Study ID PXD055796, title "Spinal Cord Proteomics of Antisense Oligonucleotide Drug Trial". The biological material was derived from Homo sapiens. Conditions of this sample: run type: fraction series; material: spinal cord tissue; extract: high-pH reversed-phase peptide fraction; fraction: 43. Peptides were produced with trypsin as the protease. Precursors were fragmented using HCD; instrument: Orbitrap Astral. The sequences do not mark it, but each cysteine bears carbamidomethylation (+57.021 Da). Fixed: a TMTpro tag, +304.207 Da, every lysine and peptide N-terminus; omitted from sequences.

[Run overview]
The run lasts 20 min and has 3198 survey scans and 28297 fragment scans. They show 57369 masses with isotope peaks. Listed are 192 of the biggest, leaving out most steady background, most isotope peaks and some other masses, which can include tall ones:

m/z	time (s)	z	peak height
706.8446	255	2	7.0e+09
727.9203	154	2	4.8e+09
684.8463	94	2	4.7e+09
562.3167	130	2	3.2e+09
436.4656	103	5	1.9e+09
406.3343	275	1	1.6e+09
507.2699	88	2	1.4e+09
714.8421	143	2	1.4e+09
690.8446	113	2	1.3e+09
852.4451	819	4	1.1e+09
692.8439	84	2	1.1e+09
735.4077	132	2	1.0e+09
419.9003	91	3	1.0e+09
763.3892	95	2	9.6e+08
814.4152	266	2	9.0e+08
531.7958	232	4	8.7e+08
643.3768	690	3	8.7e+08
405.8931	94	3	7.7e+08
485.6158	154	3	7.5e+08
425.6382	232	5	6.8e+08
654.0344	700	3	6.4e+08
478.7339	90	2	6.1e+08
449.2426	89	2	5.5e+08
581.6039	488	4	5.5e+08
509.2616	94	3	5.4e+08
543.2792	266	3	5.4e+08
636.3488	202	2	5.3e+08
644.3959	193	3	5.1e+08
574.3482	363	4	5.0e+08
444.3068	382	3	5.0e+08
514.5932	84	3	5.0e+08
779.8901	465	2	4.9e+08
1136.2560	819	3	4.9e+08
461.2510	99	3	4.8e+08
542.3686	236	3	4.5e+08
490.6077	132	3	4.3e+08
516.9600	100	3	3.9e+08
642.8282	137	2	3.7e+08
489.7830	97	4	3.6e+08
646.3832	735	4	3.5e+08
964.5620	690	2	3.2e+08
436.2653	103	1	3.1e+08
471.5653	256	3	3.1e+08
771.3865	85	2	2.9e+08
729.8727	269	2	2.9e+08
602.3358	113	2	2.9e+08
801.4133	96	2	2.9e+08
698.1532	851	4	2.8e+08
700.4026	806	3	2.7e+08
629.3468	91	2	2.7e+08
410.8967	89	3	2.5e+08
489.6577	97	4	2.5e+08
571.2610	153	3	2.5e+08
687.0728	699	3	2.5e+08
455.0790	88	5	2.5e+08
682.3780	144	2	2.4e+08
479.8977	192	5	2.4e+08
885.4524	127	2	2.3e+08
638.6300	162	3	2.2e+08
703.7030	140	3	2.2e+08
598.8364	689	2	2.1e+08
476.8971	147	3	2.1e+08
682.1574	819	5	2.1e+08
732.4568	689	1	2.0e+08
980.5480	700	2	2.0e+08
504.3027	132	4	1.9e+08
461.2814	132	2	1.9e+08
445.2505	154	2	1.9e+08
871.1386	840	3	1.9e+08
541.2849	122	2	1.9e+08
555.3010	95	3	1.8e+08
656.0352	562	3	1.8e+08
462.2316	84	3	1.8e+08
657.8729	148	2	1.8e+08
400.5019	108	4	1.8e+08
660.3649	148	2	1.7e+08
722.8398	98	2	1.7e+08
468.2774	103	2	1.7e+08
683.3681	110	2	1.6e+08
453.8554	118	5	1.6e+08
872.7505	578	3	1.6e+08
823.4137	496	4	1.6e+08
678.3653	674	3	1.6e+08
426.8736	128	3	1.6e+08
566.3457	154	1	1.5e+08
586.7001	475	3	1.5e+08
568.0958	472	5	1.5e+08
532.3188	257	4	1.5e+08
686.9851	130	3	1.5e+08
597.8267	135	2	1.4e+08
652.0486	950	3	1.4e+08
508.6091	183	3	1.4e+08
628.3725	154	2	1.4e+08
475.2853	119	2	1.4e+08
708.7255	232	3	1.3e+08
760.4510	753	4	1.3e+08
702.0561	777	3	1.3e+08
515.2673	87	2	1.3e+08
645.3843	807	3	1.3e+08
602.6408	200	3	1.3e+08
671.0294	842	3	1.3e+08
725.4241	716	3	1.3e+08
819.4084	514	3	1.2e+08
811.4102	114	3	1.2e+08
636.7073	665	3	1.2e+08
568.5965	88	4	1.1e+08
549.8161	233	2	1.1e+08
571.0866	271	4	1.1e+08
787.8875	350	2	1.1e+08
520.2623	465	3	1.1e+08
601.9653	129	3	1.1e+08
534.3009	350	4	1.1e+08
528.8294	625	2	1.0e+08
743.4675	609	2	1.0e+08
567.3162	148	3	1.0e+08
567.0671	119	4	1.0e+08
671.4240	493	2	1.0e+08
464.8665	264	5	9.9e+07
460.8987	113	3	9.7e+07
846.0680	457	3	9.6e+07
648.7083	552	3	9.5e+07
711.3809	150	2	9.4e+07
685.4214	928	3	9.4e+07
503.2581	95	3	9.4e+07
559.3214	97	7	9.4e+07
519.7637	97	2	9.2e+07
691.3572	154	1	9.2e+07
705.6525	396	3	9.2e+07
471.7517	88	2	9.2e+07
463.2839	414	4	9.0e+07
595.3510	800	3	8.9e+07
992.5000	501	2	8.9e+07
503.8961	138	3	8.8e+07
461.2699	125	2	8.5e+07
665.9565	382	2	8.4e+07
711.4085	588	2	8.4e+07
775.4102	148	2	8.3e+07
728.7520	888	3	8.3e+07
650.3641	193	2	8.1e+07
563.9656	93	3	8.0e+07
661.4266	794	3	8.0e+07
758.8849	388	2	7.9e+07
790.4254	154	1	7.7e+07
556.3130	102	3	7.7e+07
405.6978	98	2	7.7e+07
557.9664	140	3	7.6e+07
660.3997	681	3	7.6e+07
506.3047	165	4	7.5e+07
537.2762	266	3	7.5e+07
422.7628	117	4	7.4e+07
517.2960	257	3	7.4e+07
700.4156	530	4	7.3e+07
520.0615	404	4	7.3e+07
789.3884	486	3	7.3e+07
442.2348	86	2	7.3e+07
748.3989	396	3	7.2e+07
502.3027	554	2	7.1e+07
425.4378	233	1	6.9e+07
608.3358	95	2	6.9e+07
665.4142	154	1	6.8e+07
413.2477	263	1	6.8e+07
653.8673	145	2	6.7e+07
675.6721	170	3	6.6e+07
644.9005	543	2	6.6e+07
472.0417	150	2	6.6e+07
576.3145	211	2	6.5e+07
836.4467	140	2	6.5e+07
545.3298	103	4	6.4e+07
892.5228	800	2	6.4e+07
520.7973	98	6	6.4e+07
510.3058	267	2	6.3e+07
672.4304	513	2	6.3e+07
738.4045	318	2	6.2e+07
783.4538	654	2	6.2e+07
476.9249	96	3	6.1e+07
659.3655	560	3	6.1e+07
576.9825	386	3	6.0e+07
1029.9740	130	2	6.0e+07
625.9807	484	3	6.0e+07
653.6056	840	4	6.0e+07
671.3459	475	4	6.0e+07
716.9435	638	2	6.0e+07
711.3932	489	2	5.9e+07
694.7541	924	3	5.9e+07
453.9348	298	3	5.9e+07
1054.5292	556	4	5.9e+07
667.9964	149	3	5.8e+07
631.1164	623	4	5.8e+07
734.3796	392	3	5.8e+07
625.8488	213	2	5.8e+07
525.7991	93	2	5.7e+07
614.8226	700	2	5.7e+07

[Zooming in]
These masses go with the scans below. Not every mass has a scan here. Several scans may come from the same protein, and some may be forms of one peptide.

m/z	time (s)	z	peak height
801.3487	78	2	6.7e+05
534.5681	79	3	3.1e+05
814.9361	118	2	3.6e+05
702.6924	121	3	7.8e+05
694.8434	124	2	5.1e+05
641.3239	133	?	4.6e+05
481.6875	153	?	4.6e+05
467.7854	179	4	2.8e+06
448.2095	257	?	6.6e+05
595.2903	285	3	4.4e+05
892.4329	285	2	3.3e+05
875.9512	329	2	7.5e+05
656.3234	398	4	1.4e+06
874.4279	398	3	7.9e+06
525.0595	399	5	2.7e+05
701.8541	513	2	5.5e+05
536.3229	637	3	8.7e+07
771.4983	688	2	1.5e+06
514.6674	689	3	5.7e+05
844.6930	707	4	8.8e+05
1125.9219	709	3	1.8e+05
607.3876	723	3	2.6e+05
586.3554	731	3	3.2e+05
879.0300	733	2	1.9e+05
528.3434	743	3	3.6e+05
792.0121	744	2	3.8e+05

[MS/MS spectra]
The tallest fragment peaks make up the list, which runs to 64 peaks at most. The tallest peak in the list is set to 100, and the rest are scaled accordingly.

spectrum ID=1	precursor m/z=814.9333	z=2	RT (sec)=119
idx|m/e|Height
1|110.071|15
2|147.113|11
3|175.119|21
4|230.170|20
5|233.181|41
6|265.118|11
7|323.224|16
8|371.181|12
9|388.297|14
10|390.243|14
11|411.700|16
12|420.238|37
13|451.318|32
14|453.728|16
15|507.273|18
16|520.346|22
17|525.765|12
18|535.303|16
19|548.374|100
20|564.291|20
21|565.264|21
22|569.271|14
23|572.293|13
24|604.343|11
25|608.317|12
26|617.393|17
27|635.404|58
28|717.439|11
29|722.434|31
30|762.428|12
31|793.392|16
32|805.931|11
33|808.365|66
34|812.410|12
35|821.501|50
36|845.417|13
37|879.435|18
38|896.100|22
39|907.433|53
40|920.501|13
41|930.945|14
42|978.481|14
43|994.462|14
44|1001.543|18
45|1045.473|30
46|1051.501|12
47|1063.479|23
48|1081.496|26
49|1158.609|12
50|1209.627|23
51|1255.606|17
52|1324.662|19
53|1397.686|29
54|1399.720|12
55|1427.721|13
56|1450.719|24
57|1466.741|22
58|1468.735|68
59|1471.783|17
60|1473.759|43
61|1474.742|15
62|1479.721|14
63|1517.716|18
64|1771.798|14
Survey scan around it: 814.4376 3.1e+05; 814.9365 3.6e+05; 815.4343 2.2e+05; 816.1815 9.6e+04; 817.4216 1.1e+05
Ion assignments: y1 +K (451.318), y2 +P (548.374), y3 +S (635.404), y4 +S (722.434), y5 +V (821.501), y9 (1209.627), b1 +D (420.238), b2 +S (507.273), b3 +G (564.291), b5 +ED (808.365), b6 +V (907.433), b7 +S (994.462), b8 +S (1081.496), y3-H2O (617.393), b8-H2O (1063.479), a6 (879.435), prec-H2O^2 (805.931)
Top hit: DSGEDVSSPK (99%)
From: von Willebrand factor A domain-containing protein 8 (VWA8, A3KMH1)

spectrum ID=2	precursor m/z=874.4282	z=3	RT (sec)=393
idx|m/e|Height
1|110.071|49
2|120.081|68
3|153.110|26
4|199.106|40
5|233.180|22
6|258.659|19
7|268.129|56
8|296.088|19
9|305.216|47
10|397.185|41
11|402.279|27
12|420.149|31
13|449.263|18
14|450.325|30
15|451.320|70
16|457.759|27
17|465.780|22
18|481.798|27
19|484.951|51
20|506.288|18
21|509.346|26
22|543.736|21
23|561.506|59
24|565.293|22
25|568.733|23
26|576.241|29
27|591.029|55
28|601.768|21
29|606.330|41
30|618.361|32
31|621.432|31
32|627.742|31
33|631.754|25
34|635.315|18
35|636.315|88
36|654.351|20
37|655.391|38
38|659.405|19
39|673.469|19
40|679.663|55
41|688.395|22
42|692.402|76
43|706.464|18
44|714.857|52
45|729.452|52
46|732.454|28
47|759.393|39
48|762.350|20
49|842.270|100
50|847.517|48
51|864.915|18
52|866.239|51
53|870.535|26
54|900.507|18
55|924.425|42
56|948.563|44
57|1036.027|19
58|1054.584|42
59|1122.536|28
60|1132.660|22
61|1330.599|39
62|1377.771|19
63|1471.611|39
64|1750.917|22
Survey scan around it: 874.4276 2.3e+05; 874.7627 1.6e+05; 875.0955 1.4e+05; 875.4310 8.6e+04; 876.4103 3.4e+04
Ion assignments: y1 +K (451.320), y3 +GI (621.432), y5 +PE (847.517), y6 +T (948.563), y8 +PS (1132.660), b3 +DSE (636.315), b6 +SSN (924.425), y4-H2O (732.454), y6-H2O^2 (465.780), b11-H2O (1471.611), imm(F) (120.081), whole tag (305.216)
Top hit: DSESSNDDTSFPSTPEGIK (90%)
From: Reticulon-4 (RTN4, Q9NQC3)

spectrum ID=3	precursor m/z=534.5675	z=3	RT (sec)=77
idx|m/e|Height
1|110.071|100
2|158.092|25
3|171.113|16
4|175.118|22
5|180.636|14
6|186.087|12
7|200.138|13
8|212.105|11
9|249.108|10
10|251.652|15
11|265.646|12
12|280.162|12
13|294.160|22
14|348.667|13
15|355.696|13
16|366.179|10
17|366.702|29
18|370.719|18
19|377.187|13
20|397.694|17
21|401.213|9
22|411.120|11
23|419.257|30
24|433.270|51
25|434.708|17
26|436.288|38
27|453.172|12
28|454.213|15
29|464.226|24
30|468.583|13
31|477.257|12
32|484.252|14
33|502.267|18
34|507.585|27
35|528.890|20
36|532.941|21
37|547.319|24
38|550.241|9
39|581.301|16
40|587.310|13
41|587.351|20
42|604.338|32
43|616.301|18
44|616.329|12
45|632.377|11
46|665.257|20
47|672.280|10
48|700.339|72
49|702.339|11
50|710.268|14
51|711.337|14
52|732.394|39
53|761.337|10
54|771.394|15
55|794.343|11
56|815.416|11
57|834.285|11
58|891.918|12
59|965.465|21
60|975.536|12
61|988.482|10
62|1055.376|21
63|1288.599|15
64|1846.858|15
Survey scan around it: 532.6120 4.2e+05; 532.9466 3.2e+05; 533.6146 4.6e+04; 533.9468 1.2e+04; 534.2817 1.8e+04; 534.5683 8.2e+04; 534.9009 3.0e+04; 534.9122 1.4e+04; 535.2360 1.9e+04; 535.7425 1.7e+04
Ion assignments: y1 +R (175.118), y5 (550.241), y6 +C (710.268), y9 +GQC (1055.376), b1 +N (419.257), b2 +Q (547.319), b3 +G (604.338), b4 +Q (732.394), y1-NH3 (158.092), b3-NH3 (587.310), prec-NH3^3 (528.890)
Top hit: NQGQCCCAGSR (99%)
From: Aldehyde dehydrogenase, mitochondrial (ALDH2, P05091)

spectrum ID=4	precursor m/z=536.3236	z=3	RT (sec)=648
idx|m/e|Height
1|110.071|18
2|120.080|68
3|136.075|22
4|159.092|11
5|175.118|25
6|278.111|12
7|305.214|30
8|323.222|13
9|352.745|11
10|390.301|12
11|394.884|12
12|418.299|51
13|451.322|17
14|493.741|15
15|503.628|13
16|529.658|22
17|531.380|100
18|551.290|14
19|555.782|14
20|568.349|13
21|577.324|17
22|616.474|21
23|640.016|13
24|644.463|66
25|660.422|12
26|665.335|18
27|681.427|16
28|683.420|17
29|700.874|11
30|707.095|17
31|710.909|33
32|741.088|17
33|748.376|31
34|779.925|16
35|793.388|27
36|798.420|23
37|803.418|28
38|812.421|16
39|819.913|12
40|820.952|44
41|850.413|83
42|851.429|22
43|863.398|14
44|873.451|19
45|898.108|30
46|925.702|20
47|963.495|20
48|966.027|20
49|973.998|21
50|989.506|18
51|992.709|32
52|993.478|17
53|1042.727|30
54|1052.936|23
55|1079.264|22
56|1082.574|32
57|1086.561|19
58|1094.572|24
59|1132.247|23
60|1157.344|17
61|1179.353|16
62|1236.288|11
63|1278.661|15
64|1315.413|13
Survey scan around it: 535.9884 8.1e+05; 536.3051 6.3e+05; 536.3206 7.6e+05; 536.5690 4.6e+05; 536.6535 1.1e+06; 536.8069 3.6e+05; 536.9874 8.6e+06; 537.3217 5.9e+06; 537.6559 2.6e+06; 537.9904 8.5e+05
Ion assignments: y1 +R (175.118), y4 +VNY (551.290), y5 +N (665.335), y7 +GA (793.388), y8 +G (850.413), y9 +L (963.495), b1 +L (418.299), b2 +L (531.380), b3 +I (644.463), a1 (390.301), a3 (616.474), imm(Y) (136.075), whole tag (305.214)
Top hit: LLILGGANVNYR (99%)
From: Protein TANC1 (TANC1, Q9C0D5)

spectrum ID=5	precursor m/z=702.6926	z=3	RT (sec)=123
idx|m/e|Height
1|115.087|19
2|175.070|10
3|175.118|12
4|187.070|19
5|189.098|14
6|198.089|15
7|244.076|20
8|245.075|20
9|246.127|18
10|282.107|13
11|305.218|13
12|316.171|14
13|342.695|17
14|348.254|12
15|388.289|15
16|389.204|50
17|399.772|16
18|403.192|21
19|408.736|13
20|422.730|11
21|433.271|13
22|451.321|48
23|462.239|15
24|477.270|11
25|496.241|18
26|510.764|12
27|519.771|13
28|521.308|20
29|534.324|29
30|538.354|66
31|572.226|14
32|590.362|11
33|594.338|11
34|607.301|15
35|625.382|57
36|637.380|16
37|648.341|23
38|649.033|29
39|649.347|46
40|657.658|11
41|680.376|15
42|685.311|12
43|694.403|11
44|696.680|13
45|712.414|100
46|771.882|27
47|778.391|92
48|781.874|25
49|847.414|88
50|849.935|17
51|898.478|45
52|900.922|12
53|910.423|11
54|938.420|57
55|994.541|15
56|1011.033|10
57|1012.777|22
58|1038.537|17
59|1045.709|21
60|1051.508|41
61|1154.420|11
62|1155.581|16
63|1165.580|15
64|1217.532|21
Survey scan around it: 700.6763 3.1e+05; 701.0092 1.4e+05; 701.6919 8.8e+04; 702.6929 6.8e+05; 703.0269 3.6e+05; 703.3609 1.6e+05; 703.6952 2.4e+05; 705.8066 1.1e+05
Ion assignments: y1 +K (451.321), y2 +S (538.354), y3 +S (625.382), y4 +S (712.414), y6 +GE (898.478), b1 +Q (433.271), b2 +T (534.324), b3 +D (649.347), b4 +E (778.391), b5 +C (938.420), b6 +I (1051.508), y4-H2O (694.403), a5 (910.423), prec-NH3^3 (696.680), SS internal (175.070), GE internal (187.070), DE internal (245.075)
Top hit: QTDECIRGESSSK at M+1 (90%)
From: Rho guanine nucleotide exchange factor 6 (ARHGEF6, Q15052)

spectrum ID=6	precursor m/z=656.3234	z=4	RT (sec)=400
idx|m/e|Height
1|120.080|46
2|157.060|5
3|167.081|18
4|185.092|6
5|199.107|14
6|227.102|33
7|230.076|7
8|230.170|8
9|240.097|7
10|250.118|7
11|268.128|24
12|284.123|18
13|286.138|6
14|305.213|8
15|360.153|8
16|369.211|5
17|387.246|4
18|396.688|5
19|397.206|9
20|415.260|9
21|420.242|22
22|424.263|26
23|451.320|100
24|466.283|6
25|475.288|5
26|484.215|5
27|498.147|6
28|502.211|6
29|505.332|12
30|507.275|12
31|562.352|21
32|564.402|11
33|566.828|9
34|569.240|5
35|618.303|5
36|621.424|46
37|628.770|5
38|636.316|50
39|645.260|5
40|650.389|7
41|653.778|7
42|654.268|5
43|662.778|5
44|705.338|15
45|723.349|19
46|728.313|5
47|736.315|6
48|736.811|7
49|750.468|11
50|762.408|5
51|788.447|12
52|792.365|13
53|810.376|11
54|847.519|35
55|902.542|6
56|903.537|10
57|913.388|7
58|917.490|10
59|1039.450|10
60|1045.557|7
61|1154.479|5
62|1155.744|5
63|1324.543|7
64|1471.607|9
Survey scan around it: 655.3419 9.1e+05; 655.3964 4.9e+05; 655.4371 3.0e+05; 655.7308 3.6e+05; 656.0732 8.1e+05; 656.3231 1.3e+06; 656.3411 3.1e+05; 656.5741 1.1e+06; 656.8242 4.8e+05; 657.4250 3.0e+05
Ion assignments: y1 +K (451.320), y2 +I (564.402), y3 +G (621.424), y4 +E (750.468), y5 +P (847.519), y5^2 (424.263), y8^2 +PST (566.828), b1 +D (420.242), b2 +S (507.275), b3 +E (636.316), b4 +S (723.349), b5 +S (810.376), b7 +ND (1039.450), b8 +D (1154.479), y5-H2O^2 (415.260), b3-H2O (618.303), b4-H2O (705.338), b5-H2O (792.365), b10-H2O (1324.543), b11-H2O (1471.607), PS-H2O internal (167.081), PS internal (185.092), TP internal (199.107), PE internal (227.102), ND internal (230.076), PST-H2O internal (268.128), PEG internal (284.123), PST internal (286.138), PEGI internal (397.206), imm(F) (120.080), whole tag (305.213)
Top hit: DSESSNDDTSFPSTPEGIK at M+1 (99%)
From: Reticulon-4 (RTN4, Q9NQC3)

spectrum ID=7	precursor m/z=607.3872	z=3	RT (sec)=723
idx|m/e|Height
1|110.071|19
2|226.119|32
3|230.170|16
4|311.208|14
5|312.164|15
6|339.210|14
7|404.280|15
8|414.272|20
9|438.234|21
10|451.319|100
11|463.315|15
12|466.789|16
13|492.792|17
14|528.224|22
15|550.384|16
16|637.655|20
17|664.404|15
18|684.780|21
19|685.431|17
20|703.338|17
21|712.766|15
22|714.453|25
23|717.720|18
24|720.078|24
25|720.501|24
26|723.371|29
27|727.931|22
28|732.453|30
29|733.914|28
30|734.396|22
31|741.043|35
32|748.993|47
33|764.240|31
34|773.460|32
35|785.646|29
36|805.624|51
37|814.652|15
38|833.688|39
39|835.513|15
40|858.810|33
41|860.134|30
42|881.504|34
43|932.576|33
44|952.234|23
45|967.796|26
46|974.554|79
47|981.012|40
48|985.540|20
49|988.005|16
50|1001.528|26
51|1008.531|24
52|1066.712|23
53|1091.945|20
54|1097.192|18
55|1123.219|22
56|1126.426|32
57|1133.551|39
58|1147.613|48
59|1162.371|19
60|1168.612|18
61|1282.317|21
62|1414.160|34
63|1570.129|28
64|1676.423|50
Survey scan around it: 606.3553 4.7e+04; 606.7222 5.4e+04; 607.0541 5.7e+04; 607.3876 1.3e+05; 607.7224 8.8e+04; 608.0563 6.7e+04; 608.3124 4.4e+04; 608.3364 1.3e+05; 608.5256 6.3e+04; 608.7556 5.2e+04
Ion assignments: y1 +K (451.319), y2 +V (550.384), y4 +GI (720.501), b5 (732.453), b7 +IS (932.576), y11-H2O^2 (664.404), b5-H2O (714.453)
Top hit: LGGLSISPAGIVK (90%)
From: Histone deacetylase 11 (HDAC11, Q96DB2)

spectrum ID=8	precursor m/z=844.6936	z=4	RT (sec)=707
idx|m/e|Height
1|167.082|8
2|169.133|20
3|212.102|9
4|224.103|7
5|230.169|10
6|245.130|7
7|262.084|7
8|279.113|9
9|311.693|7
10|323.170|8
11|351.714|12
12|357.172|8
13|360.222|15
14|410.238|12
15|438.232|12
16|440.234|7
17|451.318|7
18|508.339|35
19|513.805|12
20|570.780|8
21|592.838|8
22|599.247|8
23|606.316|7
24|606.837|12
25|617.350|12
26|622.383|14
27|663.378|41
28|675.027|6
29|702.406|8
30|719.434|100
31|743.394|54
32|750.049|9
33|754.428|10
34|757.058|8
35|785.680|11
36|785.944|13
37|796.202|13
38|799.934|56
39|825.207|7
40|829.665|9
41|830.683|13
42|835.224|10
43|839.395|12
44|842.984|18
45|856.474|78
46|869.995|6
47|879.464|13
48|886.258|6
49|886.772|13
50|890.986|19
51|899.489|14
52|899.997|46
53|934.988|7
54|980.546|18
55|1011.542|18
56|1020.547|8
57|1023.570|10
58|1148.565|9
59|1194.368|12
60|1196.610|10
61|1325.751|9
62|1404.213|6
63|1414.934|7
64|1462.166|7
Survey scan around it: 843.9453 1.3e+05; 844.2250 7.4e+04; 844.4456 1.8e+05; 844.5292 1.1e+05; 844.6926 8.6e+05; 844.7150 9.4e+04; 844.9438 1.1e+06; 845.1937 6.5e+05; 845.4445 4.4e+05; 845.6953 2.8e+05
Ion assignments: y1 +K (451.318), y2 +G (508.339), y3 +N (622.383), y3^2 (311.693), y4 +P (719.434), y4^2 (360.222), y5 +C (879.464), y5^2 (440.234), y7^2 +CT (570.780), b4^2 (606.837), b5 +L (1325.751), b5^2 (663.378), b6^2 +C (743.394), b7^2 +L (799.934), b8^2 +L (856.474), b9^2 +S (899.997), b12^2 +PSG (1020.547), y4-NH3 (702.406), b9-H2O^2 (890.986), b12-H2O^2 (1011.542), PN internal (212.102), CT internal (262.084), PSGPV internal (438.232)
Top hit: KCEWLCLLSPSGPVCTCPNGK (99%)
From: Prolow-density lipoprotein receptor-related protein 1 (LRP1, Q07954)

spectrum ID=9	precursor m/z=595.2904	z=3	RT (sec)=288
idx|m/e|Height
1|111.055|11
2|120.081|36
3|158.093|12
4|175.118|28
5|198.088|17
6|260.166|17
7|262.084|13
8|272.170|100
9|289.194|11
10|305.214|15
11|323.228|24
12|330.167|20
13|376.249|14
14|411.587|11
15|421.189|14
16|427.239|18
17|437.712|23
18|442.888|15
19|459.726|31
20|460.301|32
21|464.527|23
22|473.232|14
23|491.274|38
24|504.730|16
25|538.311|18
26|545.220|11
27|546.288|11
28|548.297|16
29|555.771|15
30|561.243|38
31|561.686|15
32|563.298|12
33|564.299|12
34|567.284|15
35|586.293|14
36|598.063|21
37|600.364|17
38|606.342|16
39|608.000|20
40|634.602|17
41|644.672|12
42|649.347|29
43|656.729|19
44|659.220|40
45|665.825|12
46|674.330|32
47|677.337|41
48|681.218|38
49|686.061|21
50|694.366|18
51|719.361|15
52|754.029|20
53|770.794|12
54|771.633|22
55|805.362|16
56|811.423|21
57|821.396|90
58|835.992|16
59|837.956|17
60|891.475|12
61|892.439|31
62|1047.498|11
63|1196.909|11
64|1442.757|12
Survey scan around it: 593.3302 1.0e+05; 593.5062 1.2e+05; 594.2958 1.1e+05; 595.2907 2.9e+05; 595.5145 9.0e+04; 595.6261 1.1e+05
Ion assignments: y1 +R (175.118), y2 +P (272.170), y4 +CE (561.243), y5 +L (674.330), y6 +F (821.396), b1 +A (376.249), b2 +D (491.274), b3 +G (548.297), b4 +E (677.337), b6 +NT (892.439), y1-NH3 (158.093), y7-H2O^2 (437.712), a4 (649.347), FLC internal (421.189), imm(F) (120.081), whole tag (305.214)
Top hit: ADGENTAFLCEPR (99%)
From: Protein TANC1 (TANC1, Q9C0D5)

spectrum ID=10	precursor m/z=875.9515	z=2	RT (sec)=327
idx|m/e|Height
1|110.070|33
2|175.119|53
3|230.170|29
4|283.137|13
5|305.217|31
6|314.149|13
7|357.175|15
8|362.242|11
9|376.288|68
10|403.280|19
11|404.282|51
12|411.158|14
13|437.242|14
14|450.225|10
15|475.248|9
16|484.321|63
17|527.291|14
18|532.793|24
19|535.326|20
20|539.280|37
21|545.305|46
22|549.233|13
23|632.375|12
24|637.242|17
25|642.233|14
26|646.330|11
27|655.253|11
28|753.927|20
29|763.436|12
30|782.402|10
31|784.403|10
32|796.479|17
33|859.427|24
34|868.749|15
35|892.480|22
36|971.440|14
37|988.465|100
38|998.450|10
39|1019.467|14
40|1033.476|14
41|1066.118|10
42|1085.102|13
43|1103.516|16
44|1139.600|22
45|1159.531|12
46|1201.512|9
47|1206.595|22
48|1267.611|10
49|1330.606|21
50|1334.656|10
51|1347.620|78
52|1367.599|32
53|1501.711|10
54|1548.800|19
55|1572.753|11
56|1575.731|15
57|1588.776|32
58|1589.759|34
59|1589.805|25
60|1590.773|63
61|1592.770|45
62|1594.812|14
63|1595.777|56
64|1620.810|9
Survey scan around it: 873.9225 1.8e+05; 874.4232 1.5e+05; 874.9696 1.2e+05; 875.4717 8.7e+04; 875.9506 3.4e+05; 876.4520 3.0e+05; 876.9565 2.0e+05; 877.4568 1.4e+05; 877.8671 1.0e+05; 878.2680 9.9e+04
Ion assignments: y1 +R (175.119), y4 +QLE (545.305), y7 +QGE (859.427), y8 +E (988.465), y11 +MLD (1347.620), b1 +V (404.282), b2 +M (535.326), b4 +LD (763.436), b5 +E (892.480), b8 +QGE (1206.595), b9 +Q (1334.656), y4-H2O (527.291), y8-NH3 (971.440), y11-NH3 (1330.606), a1 (376.288), whole tag (305.217)
Top hit: VMLDEQGEQLER (99%)
From: Synaptosomal-associated protein 25 (SNAP25, P60880)

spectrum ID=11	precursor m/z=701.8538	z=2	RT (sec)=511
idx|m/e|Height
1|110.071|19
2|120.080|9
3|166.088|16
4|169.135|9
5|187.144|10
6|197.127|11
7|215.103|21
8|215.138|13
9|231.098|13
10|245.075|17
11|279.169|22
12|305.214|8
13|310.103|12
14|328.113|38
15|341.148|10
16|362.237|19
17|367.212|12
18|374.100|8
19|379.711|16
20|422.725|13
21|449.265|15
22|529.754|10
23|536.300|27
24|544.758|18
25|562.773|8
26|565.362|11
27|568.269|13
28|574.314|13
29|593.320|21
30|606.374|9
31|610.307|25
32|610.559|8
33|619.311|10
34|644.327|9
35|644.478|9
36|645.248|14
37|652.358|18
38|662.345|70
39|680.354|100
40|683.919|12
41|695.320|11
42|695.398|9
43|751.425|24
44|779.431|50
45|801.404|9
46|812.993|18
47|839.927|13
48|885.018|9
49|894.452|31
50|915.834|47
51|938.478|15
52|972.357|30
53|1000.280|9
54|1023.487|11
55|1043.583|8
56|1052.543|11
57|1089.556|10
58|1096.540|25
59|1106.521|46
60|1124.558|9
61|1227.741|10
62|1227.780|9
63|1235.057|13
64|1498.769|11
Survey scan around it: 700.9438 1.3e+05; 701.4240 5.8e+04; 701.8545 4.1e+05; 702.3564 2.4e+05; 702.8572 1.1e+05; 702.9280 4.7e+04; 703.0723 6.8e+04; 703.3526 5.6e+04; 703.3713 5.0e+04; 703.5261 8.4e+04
Ion assignments: y1 +F (166.088), y2 +L (279.169), b1 +G (362.237), b2 +S (449.265), b3 +S (536.300), b4 +G (593.320), b5 +S (680.354), b6 +V (779.431), b7 +D (894.452), b8 +E (1023.487), b9 +T (1124.558), b5-H2O (662.345), b9-H2O (1106.521), a5 (652.358), a6 (751.425), a9 (1096.540), imm(F) (120.080), whole tag (305.214)
Top hit: GSSGSVDETLF (99%)
From: Reticulon-4 (RTN4, Q9NQC3)

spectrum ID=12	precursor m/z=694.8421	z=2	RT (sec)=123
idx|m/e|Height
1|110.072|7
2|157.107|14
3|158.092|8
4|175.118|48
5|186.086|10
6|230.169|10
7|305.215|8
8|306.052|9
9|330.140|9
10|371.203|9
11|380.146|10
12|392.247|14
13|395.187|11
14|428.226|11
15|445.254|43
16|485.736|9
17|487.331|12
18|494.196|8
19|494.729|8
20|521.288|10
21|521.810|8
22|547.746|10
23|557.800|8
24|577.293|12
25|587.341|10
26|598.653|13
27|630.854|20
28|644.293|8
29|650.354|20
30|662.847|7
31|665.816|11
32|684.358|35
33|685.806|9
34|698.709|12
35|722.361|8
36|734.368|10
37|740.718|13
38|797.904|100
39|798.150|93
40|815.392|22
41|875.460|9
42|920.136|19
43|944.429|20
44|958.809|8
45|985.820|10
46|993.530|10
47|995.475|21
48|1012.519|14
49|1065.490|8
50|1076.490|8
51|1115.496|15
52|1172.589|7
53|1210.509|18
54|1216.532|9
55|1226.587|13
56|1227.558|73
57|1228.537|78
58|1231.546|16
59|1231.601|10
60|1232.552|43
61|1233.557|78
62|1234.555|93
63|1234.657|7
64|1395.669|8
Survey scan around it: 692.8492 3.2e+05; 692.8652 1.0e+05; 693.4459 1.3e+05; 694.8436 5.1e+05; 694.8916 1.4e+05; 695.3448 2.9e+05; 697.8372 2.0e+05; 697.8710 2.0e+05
Ion assignments: y1 +R (175.118), y4 +GNV (445.254), b1 +S (392.247), b2 +E (521.288), b3 +Y (684.358), b4 +M (815.392), b5 +E (944.429), b7 +GN (1115.496), y1-H2O (157.107), y1-NH3 (158.092), y3-NH3 (371.203), y4-NH3 (428.226), whole tag (305.215)
Top hit: SEYMEGNVR (99%)
From: Aminopeptidase N (ANPEP, P15144)

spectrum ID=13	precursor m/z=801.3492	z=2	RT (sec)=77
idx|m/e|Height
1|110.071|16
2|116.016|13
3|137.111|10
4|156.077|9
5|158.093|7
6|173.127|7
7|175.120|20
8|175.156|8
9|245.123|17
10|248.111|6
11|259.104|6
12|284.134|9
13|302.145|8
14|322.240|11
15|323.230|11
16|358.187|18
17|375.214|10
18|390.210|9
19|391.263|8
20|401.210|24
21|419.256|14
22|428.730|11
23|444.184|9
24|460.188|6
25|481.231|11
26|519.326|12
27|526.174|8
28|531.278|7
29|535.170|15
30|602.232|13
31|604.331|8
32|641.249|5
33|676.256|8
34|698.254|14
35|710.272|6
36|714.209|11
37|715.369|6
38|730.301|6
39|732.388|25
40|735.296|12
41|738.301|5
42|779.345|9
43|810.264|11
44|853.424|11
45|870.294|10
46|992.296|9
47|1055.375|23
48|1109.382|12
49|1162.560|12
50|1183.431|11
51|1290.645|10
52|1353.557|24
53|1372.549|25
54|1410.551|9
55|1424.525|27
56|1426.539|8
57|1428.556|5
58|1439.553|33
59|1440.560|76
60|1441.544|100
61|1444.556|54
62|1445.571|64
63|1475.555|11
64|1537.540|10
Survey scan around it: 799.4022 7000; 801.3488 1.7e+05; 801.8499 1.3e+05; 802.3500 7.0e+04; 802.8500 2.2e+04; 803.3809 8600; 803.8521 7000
Same neutral mass as scan 3, in a different charge state and at about the same time. The peaks in common include that scan's b1, b3, b4, y1, y6 and y9.
Ion assignments: y1 +R (175.120), y4 +AGS (390.210), y6 +CC (710.272), y7 +C (870.294), y9 +GQ (1055.375), y10 +Q (1183.431), b1 +N (419.256), b3 +QG (604.331), b4 +Q (732.388), y1-NH3 (158.093), y2-NH3 (245.123), y3-NH3 (302.145), b4-NH3 (715.369), b10-NH3 (1410.551), a1 (391.263), a2 (519.326)
Top hit: NQGQCCCAGSR (99%)
From: Aldehyde dehydrogenase, mitochondrial (ALDH2, P05091)

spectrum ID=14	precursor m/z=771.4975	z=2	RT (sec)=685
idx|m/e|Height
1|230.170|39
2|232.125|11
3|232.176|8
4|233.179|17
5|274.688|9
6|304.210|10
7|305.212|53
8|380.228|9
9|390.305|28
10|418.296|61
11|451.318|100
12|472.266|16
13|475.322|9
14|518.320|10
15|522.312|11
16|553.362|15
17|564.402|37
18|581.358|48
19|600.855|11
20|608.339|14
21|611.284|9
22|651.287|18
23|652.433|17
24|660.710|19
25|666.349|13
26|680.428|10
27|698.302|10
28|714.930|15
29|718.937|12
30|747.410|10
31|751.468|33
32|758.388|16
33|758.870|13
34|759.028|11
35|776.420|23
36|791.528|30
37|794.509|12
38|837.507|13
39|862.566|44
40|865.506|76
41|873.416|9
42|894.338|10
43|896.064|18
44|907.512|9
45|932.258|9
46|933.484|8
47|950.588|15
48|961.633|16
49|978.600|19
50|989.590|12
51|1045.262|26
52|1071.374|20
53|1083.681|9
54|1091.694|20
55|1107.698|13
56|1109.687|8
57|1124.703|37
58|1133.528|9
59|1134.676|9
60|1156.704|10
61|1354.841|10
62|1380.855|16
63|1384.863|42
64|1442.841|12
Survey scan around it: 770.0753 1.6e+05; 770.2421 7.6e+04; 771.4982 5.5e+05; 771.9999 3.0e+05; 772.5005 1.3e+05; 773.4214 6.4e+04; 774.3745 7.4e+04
Ion assignments: y1 +K (451.318), y2 +I (564.402), y4 +NL (791.528), y5 +A (862.566), y6 +V (961.633), y7 +Y (1124.703), b1 +L (418.296), b2 +Y (581.358), b3 +V (680.428), b4 +A (751.468), b5 +N (865.506), b6 +L (978.600), a1 (390.305), a2 (553.362), a3 (652.433), a5 (837.507), whole tag (305.212)
Top hit: LYVANLIK (99%)
From: Aldehyde dehydrogenase, mitochondrial (ALDH2, P05091)

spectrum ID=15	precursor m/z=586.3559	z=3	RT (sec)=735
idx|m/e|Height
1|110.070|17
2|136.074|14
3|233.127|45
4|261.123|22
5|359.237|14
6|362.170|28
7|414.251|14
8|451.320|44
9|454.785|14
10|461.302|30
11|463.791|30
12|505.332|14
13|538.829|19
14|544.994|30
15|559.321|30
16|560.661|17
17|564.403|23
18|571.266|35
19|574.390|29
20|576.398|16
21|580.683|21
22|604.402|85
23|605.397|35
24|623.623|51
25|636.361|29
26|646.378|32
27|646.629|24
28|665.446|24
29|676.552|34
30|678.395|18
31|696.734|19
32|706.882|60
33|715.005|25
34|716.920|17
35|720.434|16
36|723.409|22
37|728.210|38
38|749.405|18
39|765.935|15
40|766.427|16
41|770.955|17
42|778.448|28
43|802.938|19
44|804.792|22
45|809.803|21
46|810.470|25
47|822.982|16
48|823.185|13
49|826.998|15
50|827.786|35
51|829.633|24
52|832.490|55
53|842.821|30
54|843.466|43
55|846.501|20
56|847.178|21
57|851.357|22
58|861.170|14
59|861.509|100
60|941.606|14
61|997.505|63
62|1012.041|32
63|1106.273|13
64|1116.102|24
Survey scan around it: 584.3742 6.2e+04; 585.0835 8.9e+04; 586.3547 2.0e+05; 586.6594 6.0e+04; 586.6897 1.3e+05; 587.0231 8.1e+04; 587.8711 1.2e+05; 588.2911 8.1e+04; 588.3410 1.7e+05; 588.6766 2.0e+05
Ion assignments: y1 +K (451.320), y2 +L (564.403), y3 +T (665.446), b2 +LS (505.332), b3 +V (604.402), b5 +PM (832.490), a3 (576.398), prec-NH3^3 (580.683), imm(Y) (136.074)
Top hit: LSVPMPYTLK (99%)
From: Neutrophil cytosol factor 2 (NCF2, P19878)

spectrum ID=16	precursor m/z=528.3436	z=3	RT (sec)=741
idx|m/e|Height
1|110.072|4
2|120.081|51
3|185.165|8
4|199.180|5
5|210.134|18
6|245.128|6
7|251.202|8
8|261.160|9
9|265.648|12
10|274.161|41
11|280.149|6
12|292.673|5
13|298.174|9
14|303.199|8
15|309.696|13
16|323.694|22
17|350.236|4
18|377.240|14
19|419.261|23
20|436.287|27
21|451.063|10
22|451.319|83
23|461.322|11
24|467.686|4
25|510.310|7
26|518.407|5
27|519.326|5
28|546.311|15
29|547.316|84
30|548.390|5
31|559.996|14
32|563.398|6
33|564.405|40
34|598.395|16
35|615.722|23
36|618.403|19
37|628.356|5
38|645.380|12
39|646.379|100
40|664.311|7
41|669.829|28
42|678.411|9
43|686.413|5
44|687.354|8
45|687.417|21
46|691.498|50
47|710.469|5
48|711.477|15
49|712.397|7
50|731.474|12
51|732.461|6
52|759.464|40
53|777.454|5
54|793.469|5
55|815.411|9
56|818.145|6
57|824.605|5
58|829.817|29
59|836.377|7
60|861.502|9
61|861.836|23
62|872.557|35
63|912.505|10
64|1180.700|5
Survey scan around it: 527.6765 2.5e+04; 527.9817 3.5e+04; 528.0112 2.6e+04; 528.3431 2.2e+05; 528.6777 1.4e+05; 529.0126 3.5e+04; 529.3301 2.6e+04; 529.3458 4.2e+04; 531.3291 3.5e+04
Ion assignments: y1 +K (451.319), y2 +L (564.405), y3 +F (711.477), b1 +N (419.261), b2 +Q (547.316), b3 +V (646.379), b4 +L (759.464), b5 +L (872.557), a2 (519.326), a4 (731.474), LF internal (261.160), imm(F) (120.081)
Top hit: NQVLLFLK (99%)
From: Mitoguardin 1 (MIGA1, Q8NAN2)

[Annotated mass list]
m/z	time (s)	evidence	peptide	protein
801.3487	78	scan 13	NQGQCCCAGSR	ALDH2
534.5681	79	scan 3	NQGQCCCAGSR	ALDH2
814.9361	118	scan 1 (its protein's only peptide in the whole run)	DSGEDVSSPK	VWA8 (rests on one peptide)
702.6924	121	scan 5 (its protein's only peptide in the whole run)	QTDECIRGESSSK at M+1	ARHGEF6 (rests on one peptide)
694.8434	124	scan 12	SEYMEGNVR	ANPEP
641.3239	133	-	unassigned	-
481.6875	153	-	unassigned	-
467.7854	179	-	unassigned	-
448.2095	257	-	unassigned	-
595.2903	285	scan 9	ADGENTAFLCEPR	TANC1
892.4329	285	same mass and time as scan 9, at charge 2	ADGENTAFLCEPR	TANC1
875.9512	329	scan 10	VMLDEQGEQLER	SNAP25
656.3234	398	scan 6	DSESSNDDTSFPSTPEGIK at M+1	RTN4
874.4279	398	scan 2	DSESSNDDTSFPSTPEGIK	RTN4
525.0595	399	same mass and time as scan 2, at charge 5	DSESSNDDTSFPSTPEGIK	RTN4
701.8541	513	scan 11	GSSGSVDETLF	RTN4
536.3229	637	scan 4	LLILGGANVNYR	TANC1
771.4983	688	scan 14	LYVANLIK	ALDH2
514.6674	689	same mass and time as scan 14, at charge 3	LYVANLIK	ALDH2
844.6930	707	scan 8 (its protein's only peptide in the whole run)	KCEWLCLLSPSGPVCTCPNGK	LRP1 (rests on one peptide)
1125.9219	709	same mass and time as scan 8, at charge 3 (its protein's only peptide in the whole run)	KCEWLCLLSPSGPVCTCPNGK	LRP1 (rests on one peptide)
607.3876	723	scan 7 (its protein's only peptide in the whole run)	LGGLSISPAGIVK	HDAC11 (rests on one peptide)
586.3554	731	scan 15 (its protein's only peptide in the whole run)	LSVPMPYTLK	NCF2 (rests on one peptide)
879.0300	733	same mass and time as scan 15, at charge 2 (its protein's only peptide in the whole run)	LSVPMPYTLK	NCF2 (rests on one peptide)
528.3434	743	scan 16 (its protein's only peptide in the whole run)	NQVLLFLK	MIGA1 (rests on one peptide)
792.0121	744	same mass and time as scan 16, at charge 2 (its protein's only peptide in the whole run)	NQVLLFLK	MIGA1 (rests on one peptide)

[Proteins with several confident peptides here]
- Scans 2, 6 and 11: 2 peptides of Reticulon-4 (RTN4, Q9NQC3). These scans cover residues 180-190 and 437-455 of its 1192 residues.
- Scans 3, 13 and 14: 2 peptides of Aldehyde dehydrogenase, mitochondrial (ALDH2, P05091). These scans cover residues 219-226 and 314-324 of its 517 residues.
- Scans 4 and 9: 2 peptides of Protein TANC1 (TANC1, Q9C0D5). These scans cover residues 825-837 and 918-929 of its 1861 residues.